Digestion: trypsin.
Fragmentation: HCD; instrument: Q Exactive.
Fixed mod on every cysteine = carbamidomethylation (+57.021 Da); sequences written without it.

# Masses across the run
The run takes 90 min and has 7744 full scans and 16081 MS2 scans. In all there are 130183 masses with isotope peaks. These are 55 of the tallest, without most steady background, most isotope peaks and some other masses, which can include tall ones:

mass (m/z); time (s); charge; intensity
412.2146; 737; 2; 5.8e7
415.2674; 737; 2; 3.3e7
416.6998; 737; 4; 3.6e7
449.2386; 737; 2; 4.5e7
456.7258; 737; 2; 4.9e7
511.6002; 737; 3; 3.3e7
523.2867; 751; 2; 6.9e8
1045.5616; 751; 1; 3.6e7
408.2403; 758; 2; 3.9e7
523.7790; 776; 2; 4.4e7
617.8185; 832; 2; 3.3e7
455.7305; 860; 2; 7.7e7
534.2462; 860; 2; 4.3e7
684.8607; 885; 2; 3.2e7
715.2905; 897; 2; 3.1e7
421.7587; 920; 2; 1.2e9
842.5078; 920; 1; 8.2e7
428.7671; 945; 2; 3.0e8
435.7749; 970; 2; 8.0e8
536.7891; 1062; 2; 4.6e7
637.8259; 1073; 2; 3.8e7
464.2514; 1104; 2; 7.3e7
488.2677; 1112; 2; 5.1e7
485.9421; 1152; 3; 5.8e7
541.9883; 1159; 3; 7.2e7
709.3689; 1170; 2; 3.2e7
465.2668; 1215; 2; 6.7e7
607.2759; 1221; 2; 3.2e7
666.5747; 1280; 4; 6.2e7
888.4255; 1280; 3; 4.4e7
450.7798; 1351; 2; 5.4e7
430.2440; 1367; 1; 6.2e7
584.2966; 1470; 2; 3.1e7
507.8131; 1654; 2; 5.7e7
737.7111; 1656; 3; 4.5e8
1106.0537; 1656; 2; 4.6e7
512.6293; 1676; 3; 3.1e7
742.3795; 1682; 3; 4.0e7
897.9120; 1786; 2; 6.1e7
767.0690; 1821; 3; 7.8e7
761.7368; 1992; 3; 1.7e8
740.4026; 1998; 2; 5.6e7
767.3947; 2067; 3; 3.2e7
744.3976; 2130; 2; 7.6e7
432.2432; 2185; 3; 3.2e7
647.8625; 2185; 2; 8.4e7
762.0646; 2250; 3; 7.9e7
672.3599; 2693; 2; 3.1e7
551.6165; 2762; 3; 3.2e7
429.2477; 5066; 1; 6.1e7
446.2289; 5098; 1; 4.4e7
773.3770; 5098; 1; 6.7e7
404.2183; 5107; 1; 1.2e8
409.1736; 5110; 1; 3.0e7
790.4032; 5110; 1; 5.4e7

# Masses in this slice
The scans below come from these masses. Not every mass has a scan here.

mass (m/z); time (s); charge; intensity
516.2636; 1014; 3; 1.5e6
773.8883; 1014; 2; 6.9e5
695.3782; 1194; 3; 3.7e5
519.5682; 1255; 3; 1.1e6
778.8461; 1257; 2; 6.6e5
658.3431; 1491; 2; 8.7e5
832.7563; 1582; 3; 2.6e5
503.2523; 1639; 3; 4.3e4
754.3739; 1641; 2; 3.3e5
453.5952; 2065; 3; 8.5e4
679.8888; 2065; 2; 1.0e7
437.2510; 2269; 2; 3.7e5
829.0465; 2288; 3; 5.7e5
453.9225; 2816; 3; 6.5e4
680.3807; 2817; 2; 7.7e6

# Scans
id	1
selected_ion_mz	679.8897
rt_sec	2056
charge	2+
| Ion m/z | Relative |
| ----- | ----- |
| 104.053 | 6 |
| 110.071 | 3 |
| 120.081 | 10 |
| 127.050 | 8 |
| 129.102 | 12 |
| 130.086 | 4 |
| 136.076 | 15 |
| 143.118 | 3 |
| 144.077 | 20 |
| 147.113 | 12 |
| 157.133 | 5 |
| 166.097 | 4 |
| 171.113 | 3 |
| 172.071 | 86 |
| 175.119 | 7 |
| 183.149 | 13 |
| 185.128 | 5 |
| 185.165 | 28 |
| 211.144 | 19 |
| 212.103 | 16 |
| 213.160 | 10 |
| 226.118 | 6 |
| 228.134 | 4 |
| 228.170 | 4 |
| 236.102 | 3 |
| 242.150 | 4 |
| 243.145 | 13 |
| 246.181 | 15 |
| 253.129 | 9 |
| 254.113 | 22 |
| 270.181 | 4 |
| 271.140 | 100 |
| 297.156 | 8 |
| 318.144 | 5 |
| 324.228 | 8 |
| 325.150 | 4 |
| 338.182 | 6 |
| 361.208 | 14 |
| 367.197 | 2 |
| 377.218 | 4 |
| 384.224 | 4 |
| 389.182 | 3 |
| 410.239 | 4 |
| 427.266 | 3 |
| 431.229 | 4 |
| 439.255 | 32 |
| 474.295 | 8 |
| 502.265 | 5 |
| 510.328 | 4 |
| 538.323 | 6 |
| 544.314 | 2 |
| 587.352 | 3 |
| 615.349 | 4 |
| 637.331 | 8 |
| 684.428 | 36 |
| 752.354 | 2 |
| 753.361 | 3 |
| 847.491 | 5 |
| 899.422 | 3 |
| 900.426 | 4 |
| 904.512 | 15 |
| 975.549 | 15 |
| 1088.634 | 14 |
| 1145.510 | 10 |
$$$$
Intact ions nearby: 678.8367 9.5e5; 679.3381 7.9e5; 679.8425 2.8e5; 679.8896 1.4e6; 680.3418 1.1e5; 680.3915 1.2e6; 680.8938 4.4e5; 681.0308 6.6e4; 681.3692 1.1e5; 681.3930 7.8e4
Top hit: NGVLAGYPLIDVK, high, 99%
Annotated peaks:
y1-18 129.102
y1-17 130.086
immonium Y 136.076
a2 144.077
y1 147.113
internal LA-28 157.133
b2 172.071
internal PL-28 183.149
internal LA 185.128
internal VL-28 185.165
internal PL 211.144
internal VL 213.160
y2-18 228.170
internal LAG 242.150
a3 243.145
y2 246.181
b3-18 253.129
b3-17 254.113
internal GVL 270.181
b3 271.140
internal GYP 318.144
internal PLI 324.228
y3 361.208
b4-17 367.197
b4 384.224
internal AGYP 389.182
internal GYPL 431.229
internal PLID 439.255
y4 474.295
internal PLIDV 538.323
y6 684.428
y7 847.491
y8 904.512
y9 975.549
y10 1088.634

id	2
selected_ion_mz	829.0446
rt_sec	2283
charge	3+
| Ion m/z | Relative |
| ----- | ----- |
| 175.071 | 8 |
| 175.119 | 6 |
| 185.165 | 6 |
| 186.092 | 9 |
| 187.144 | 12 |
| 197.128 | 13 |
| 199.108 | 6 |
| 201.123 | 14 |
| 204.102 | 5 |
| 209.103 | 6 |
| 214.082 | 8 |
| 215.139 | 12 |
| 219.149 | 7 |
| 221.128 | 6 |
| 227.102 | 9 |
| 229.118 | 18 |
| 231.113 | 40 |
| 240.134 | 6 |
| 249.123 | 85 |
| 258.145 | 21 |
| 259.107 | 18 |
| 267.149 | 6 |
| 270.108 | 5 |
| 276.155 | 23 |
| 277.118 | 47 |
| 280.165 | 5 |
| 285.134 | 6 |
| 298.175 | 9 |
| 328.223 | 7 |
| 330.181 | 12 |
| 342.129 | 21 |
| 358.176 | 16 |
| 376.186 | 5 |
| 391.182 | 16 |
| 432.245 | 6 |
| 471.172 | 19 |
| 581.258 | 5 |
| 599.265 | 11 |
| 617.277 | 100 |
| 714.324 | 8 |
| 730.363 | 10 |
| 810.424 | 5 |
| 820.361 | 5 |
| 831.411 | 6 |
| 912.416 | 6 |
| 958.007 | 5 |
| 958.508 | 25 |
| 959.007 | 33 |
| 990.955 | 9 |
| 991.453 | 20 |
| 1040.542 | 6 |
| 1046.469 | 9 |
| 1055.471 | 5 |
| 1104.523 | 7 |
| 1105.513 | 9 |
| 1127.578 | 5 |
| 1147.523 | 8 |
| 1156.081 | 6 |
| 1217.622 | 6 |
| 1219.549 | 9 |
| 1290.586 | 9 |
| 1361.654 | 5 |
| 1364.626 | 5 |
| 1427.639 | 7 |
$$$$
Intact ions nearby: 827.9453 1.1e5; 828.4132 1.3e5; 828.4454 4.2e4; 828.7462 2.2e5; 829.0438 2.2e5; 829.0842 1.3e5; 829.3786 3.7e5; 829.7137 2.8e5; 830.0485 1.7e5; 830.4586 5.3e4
Top hit: EFVEGTFTFHADLCTLPEDEK, high, 99%
Annotated peaks:
internal TL-28 187.144
internal TL-18 197.128
internal PE-28 199.108
internal VE-28 201.123
internal HA 209.103
internal TL 215.139
internal PE 227.102
internal VE 229.118
a2 249.123
y2-18 258.145
b2-18 259.107
y2 276.155
b2 277.118
internal FH 285.134
internal PED 342.129
b3-18 358.176
b3 376.186
y3 391.182
internal PEDE 471.172
y5-18 599.265
y5 617.277
y12^2+ 714.324
y6 730.363
y7 831.411
y17^2+ 990.955
y17^2+ isotope 991.453
y18-18^2+ 1046.469
y18^2+ 1055.471
y9 1104.523
y10 1219.549
y11 1290.586
y12 1427.639

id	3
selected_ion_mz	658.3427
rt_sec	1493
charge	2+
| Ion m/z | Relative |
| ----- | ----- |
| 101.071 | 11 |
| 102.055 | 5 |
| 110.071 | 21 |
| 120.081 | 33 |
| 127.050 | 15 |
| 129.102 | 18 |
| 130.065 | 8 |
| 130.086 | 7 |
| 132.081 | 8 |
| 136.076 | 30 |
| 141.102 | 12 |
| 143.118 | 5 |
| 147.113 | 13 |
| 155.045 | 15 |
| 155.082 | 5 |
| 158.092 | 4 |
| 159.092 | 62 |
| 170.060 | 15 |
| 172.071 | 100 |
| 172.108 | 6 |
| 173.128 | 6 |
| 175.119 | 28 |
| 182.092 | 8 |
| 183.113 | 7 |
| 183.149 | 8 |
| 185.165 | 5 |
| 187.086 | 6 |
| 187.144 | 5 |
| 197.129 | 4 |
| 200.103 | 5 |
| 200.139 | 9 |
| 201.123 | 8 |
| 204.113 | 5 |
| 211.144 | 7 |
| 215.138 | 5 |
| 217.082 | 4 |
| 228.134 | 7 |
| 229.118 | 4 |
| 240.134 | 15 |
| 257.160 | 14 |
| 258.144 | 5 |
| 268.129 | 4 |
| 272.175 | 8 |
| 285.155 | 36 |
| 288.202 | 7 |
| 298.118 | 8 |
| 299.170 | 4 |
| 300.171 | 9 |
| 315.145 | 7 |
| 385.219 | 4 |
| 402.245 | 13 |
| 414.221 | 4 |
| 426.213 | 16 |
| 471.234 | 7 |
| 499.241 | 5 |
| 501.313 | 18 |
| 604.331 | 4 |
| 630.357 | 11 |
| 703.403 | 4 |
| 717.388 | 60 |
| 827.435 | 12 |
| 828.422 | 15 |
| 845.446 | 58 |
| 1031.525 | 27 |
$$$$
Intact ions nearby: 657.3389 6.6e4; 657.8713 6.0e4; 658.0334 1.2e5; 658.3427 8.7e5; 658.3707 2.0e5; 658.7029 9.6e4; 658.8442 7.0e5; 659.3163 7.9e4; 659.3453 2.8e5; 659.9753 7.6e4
Top hit: GNLWQSEVNLR, high, 99%
Annotated peaks:
immonium Q 101.071
immonium E 102.055
b2-17 155.045
y1-17 158.092
immonium W 159.092
b2 172.071
y1 175.119
internal NL-28 200.139
internal EV-28 201.123
internal SE 217.082
internal NL 228.134
internal EV 229.118
a3 257.160
b3-17 268.129
internal LW-28 272.175
b3 285.155
y2 288.202
internal LW 300.171
internal WQ 315.145
y3-17 385.219
y3 402.245
y7-18^2+ 414.221
b4 471.234
y4 501.313
y5 630.357
y6 717.388
y7-18 827.435
y7-17 828.422
y7 845.446
y8 1031.525

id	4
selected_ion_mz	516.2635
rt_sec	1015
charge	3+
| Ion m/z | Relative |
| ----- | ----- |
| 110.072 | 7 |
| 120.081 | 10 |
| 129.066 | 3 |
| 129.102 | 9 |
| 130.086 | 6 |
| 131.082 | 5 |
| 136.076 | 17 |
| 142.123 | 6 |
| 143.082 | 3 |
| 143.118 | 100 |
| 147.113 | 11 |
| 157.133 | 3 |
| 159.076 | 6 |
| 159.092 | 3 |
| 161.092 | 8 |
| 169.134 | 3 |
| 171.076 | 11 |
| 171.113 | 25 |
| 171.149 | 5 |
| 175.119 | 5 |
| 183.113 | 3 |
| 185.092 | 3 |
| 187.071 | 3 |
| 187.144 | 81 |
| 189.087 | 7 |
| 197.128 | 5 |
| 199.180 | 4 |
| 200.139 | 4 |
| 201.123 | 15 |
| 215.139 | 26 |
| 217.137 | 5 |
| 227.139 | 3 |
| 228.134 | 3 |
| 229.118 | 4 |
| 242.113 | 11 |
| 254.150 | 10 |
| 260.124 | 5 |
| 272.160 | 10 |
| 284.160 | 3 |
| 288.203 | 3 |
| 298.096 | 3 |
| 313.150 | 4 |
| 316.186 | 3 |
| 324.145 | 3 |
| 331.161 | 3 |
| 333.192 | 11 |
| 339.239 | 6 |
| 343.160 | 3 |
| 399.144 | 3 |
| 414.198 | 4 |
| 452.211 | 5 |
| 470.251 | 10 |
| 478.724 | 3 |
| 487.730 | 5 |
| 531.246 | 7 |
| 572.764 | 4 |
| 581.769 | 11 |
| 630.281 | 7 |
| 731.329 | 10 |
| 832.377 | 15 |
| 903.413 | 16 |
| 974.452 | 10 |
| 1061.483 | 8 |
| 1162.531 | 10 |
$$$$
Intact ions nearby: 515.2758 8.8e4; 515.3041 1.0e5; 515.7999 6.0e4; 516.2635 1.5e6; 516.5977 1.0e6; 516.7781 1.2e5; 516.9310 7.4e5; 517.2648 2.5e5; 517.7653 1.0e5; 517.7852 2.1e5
Top hit: GITITSAATTCHWK, high, 99%
Annotated peaks:
immonium H 110.072
y1-18 129.102
y1-17 130.086
internal SA-28 131.082
internal AA 143.082
a2 143.118
y1 147.113
internal SA 159.076
immonium W 159.092
internal TS-28 161.092
internal TS-18 171.076
b2 171.113
internal IT-28 187.144
internal TS 189.087
internal IT-18 197.128
internal IT 215.139
internal TSA-18 242.113
b3-18 254.150
internal TSA 260.124
b3 272.160
internal CH 298.096
internal TIT 316.186
internal HW 324.145
internal TSAA 331.161
y2 333.192
internal TCH 399.144
y7^2+ 452.211
y3 470.251
y8-18^2+ 478.724
y8^2+ 487.730
y9^2+ 531.246
y10-18^2+ 572.764
y10^2+ 581.769
y4 630.281
y5 731.329
y6 832.377
y7 903.413
y8 974.452
y9 1061.483
y10 1162.531

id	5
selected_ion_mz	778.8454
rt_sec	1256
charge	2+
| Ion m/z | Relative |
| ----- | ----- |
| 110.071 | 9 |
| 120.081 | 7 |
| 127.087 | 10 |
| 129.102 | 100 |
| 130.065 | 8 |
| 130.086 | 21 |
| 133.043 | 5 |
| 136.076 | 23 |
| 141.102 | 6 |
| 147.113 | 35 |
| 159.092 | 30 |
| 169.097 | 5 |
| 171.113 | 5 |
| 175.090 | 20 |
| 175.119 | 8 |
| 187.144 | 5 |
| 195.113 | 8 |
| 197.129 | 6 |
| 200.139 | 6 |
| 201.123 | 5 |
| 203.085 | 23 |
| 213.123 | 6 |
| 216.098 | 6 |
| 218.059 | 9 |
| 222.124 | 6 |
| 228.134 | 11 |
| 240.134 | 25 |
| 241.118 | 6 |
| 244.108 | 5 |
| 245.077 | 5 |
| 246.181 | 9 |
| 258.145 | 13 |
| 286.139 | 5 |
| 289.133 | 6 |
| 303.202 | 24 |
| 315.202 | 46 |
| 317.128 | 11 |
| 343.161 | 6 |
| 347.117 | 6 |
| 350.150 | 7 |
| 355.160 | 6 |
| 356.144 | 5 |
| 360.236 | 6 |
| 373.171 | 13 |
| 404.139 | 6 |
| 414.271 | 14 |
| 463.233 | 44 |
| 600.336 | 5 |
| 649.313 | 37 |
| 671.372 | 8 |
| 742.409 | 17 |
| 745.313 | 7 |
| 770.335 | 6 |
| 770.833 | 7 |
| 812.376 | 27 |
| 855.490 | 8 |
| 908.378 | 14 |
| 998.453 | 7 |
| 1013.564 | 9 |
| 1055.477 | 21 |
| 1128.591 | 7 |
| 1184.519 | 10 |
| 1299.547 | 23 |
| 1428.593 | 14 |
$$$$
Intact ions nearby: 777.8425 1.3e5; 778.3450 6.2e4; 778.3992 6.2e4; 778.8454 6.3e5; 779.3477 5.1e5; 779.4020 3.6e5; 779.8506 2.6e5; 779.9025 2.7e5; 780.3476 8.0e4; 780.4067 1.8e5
Top hit: KEDEGWYWCGVK, high, 99%
Annotated peaks:
y1-18 129.102
y1-17 130.086
immonium C(cam) 133.043
immonium Y 136.076
y1 147.113
immonium W 159.092
internal CG 218.059
b2-18 240.134
b2-17 241.118
internal GW 244.108
internal ED 245.077
y2 246.181
b2 258.145
y3 303.202
internal CGV 317.128
internal WC 347.117
internal WY 350.150
b3-18 355.160
b3-17 356.144
b3 373.171
internal WCG 404.139
y4 463.233
y5 649.313
b6 745.313
precursor-17^2+ 770.335
precursor-17^2+ isotope 770.833
y6 812.376
b7 908.378
y7 998.453
y8 1055.477
y9 1184.519
y10 1299.547
y11 1428.593

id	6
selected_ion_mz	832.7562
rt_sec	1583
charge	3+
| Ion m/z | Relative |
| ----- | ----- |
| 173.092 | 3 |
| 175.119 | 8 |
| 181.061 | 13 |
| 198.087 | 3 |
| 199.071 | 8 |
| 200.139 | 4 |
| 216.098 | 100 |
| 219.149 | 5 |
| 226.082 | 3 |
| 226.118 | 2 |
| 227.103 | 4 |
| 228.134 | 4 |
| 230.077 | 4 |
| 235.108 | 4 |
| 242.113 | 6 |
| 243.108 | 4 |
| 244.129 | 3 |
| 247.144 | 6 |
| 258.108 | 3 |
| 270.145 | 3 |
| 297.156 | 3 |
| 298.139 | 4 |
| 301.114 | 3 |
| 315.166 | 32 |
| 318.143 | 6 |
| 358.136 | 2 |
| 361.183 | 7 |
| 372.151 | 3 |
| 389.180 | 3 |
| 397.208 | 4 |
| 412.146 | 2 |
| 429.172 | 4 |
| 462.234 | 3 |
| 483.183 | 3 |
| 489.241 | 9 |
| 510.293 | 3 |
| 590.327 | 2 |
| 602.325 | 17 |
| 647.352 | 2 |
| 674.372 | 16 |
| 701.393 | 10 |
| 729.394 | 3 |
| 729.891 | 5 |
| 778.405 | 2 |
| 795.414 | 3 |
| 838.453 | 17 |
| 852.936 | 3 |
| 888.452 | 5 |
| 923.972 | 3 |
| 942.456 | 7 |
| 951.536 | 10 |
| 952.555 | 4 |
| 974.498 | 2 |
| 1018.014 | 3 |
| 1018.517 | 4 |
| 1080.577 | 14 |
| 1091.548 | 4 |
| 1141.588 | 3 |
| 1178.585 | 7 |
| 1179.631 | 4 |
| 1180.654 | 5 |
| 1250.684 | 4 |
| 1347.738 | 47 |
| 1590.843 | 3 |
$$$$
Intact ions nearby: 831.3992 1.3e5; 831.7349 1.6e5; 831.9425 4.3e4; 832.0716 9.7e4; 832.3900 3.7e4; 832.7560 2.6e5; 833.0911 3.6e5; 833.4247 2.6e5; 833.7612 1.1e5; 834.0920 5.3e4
Top hit: SQIFSTAADNQPAVDIHVLQGER, fairly high, 90%
Annotated peaks:
y1 175.119
b2-18 198.087
b2-17 199.071
b2 216.098
internal TAA-18 226.118
internal TAA 244.129
internal AAD 258.108
internal QPA 297.156
internal ADN 301.114
internal DNQ 358.136
y3 361.183
internal AADN 372.151
internal ADNQ 429.172
y4 489.241
y5 602.325
y6 701.393
y7 838.453
y8 951.536

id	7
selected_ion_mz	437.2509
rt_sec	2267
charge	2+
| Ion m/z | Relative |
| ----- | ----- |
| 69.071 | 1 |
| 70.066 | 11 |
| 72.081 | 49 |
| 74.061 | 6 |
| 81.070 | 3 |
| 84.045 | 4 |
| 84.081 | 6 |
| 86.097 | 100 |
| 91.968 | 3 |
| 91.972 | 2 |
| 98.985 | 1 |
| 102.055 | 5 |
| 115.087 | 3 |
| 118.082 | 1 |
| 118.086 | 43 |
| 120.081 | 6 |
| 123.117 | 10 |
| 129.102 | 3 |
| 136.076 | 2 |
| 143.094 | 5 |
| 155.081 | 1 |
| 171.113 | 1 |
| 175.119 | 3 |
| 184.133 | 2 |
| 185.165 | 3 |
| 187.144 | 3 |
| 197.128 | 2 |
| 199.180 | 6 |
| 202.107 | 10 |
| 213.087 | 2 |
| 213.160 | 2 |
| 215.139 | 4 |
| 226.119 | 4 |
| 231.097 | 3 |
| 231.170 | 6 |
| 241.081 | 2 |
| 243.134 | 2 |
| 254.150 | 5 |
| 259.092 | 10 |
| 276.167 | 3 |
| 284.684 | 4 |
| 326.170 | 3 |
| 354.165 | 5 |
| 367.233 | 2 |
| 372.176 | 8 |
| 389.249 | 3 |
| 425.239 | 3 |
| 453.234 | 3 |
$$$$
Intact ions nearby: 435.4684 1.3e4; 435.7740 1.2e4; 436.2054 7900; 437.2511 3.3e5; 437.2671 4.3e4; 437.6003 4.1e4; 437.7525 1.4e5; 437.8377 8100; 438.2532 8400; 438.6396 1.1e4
Top hit: EEIVATLV, medium, 75%
Annotated peaks:
immonium V 72.081
immonium T 74.061
immonium E-18 84.045
immonium L/I 86.097
a1 102.055
y1 118.086
internal VA 171.113
internal TL-28 187.144
internal TL-18 197.128
y2-18 213.160
internal TL 215.139
a2 231.097
y2 231.170
b2-18 241.081
internal EI 243.134
b2 259.092
b3-18 354.165
b3 372.176
b4-18 453.234

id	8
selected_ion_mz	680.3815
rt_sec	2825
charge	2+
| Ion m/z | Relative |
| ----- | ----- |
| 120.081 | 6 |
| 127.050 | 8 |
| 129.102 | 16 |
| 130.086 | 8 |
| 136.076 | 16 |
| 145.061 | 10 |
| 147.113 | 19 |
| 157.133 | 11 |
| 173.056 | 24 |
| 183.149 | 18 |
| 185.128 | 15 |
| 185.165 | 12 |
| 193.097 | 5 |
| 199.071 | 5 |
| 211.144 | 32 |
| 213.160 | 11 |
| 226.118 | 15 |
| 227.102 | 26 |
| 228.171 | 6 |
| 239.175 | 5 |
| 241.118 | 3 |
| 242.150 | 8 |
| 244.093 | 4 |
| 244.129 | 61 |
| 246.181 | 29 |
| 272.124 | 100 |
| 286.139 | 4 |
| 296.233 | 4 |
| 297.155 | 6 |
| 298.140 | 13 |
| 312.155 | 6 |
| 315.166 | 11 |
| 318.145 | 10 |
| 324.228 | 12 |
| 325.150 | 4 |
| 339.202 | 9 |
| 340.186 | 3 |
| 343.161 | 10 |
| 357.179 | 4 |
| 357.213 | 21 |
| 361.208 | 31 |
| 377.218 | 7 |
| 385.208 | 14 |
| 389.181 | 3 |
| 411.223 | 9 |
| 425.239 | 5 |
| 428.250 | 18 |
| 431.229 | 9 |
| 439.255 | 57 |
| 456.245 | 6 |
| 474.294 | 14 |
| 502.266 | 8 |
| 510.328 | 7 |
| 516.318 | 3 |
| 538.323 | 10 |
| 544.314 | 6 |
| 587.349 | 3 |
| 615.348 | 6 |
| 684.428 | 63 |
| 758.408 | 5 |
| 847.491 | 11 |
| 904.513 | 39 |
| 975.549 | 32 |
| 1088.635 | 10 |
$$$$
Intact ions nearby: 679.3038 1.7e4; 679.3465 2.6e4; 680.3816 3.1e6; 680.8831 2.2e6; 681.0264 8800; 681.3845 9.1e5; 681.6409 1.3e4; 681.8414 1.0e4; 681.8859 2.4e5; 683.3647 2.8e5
Against scan 1, the neutral mass is about 0.98 Da heavier. Shared peaks include that scan's y2, y3, y4, y6, y7, y8, y9 and y10. Moved by the same mass: scan 1's b2 to 173.056, b3 to 272.124, b4 to 385.208.
Top hit: N(deam)GVLAGYPLIDVK, high, 98%
Annotated peaks:
y1-18 129.102
y1-17 130.086
immonium Y 136.076
a2 145.061
y1 147.113
internal LA-28 157.133
b2 173.056
internal PL-28 183.149
internal LA 185.128
internal VL-28 185.165
internal PL 211.144
internal VL 213.160
y2-18 228.171
internal LAG 242.150
a3 244.129
y2 246.181
b3 272.124
internal GYP 318.145
internal PLI 324.228
a4 357.213
y3 361.208
b4 385.208
internal AGYP 389.181
a5 428.250
internal GYPL 431.229
internal PLID 439.255
b5 456.245
y4 474.294
internal PLIDV 538.323
y6 684.428
y7 847.491
y8 904.513
y9 975.549
y10 1088.635

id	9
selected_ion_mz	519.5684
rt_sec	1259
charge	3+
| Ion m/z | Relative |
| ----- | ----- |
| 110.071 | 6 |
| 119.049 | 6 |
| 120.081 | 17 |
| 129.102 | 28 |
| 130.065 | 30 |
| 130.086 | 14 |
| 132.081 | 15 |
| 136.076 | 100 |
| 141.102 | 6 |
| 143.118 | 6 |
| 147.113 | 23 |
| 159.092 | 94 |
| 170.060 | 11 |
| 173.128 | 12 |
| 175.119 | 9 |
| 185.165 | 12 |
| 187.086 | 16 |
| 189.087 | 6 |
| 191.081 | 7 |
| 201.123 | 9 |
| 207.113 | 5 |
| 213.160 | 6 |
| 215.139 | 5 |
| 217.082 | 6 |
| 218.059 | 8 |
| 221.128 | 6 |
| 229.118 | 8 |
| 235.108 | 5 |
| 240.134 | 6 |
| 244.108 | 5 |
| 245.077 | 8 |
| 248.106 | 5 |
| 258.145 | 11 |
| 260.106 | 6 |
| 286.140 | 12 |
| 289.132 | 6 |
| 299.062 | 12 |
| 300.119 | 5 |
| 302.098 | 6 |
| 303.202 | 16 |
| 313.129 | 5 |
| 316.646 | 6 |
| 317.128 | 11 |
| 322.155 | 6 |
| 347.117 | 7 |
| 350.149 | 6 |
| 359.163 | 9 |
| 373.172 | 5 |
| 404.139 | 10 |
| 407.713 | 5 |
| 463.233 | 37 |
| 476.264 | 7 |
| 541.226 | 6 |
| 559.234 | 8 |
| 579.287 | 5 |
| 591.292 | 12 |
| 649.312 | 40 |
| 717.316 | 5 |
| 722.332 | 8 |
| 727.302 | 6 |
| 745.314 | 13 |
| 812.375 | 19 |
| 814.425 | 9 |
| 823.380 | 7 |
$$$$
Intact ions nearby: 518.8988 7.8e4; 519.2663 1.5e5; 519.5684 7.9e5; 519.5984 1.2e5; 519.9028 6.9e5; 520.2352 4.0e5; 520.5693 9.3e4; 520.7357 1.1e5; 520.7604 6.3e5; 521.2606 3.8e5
The same neutral mass as scan 5, in a different charge state and at about the same time. Recurring here: scan 5's b2, b3, b6, y1, y3, y4, y5 and y6.
Top hit: KEDEGWYWCGVK, high, 99%
Annotated peaks:
y1-18 129.102
y1-17 130.086
immonium Y 136.076
y1 147.113
immonium W 159.092
b3^2+ 187.086
internal ED-28 217.082
internal CG 218.059
b2-18 240.134
internal GW 244.108
internal ED 245.077
b2 258.145
internal DEG 302.098
y3 303.202
y5-17^2+ 316.646
internal CGV 317.128
internal WY-28 322.155
internal WC 347.117
internal WY 350.149
b3 373.172
internal WCG 404.139
y4 463.233
b5-18 541.226
b5 559.234
y5 649.312
a6 717.316
b6-18 727.302
b6 745.314
y6 812.375

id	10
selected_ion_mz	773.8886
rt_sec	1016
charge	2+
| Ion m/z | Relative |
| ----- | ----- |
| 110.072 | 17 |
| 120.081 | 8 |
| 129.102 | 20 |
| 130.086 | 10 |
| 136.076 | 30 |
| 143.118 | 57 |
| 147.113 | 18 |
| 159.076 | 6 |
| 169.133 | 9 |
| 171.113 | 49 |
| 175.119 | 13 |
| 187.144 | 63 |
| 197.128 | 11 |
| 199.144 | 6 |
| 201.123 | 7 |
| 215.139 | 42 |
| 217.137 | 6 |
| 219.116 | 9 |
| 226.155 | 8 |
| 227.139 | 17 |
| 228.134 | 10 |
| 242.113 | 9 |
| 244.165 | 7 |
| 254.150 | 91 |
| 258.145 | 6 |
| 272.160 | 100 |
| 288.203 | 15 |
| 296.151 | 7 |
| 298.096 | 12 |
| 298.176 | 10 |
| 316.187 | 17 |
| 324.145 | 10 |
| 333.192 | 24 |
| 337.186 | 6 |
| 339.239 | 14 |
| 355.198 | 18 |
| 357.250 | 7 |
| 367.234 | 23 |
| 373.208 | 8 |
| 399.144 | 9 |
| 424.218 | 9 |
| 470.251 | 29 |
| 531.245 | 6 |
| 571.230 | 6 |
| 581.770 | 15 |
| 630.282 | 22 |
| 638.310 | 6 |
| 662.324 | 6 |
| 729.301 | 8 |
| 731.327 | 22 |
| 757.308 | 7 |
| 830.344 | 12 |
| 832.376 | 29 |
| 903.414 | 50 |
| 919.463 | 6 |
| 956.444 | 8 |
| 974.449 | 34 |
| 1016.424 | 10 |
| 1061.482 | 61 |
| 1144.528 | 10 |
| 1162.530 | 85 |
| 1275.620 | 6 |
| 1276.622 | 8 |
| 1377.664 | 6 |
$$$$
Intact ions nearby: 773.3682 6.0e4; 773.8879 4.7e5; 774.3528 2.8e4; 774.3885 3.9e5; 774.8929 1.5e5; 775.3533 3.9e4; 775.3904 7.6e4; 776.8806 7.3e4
The same neutral mass as scan 4, in a different charge state and at about the same time. The peaks in common include that scan's y5, y6, y7, y8, y9, y9^2+, y10 and y10^2+.
Top hit: GITITSAATTCHWK, high, 99%
Annotated peaks:
immonium H 110.072
y1-18 129.102
y1-17 130.086
a2 143.118
y1 147.113
internal SA 159.076
b2 171.113
internal IT-28 187.144
internal IT-18 197.128
internal IT 215.139
a3 244.165
b3-18 254.150
b3 272.160
internal HW-28 296.151
internal CH 298.096
internal TIT-18 298.176
internal TIT 316.187
internal HW 324.145
y2 333.192
b4-18 367.234
internal ITSA 373.208
internal TCH 399.144
y3 470.251
y9^2+ 531.245
y10^2+ 581.770
y4 630.282
y11^2+ 638.310
y5 731.327
y6 832.376
y7 903.414
y8-18 956.444
y8 974.449
y9 1061.482
y10-18 1144.528
y10 1162.530
y11 1275.620
y11 isotope 1276.622

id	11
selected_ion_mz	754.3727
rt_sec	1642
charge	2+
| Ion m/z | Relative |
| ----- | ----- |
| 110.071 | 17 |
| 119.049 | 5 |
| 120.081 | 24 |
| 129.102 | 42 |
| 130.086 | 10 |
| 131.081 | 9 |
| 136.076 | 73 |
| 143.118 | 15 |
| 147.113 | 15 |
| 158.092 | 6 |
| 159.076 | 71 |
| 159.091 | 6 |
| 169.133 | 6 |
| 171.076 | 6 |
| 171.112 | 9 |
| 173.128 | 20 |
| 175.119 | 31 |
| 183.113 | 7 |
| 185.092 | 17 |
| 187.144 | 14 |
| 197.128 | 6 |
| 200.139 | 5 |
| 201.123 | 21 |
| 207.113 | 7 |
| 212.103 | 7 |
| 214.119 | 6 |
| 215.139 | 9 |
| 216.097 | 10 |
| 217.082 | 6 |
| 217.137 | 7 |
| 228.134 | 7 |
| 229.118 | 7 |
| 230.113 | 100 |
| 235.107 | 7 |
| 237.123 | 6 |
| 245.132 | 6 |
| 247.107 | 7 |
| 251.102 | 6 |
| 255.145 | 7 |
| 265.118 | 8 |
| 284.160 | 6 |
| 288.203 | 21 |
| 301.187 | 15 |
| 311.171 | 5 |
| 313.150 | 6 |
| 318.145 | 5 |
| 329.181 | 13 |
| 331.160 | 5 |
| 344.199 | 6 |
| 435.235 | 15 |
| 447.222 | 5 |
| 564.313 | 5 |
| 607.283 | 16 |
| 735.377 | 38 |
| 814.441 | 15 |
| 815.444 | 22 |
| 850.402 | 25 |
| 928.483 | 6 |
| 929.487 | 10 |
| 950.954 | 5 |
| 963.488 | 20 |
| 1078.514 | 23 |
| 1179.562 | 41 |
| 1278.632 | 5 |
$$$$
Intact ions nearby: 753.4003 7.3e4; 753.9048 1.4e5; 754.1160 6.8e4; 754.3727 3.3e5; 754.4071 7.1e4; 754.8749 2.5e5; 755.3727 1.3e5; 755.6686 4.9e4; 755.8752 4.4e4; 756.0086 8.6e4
Top hit: TGAVTDLDGNFEIR, high, 99%
Annotated peaks:
immonium F 120.081
a2 131.081
internal AV-28 143.118
y1-17 158.092
b2 159.076
internal AV 171.112
internal VT-28 173.128
y1 175.119
internal VT-18 183.113
internal VT 201.123
b3-18 212.103
internal TD 217.082
internal GAV 228.134
internal DL 229.118
b3 230.113
y2 288.203
a4 301.187
b4-18 311.171
b4 329.181
y4 564.313
y6 735.377
y7 850.402
y8 963.488
y9 1078.514
y10 1179.562
y11 1278.632

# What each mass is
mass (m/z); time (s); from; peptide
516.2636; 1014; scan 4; GITITSAATTCHWK
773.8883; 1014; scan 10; GITITSAATTCHWK
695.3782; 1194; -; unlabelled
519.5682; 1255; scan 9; KEDEGWYWCGVK
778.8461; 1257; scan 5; KEDEGWYWCGVK
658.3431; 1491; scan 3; GNLWQSEVNLR
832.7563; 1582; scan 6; SQIFSTAADNQPAVDIHVLQGER
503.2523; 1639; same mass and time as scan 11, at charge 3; TGAVTDLDGNFEIR
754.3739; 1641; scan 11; TGAVTDLDGNFEIR
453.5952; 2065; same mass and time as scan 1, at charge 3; NGVLAGYPLIDVK
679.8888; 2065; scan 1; NGVLAGYPLIDVK
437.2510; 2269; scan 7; EEIVATLV (uncertain)
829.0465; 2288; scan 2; EFVEGTFTFHADLCTLPEDEK
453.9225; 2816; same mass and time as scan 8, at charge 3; N(deam)GVLAGYPLIDVK
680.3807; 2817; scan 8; N(deam)GVLAGYPLIDVK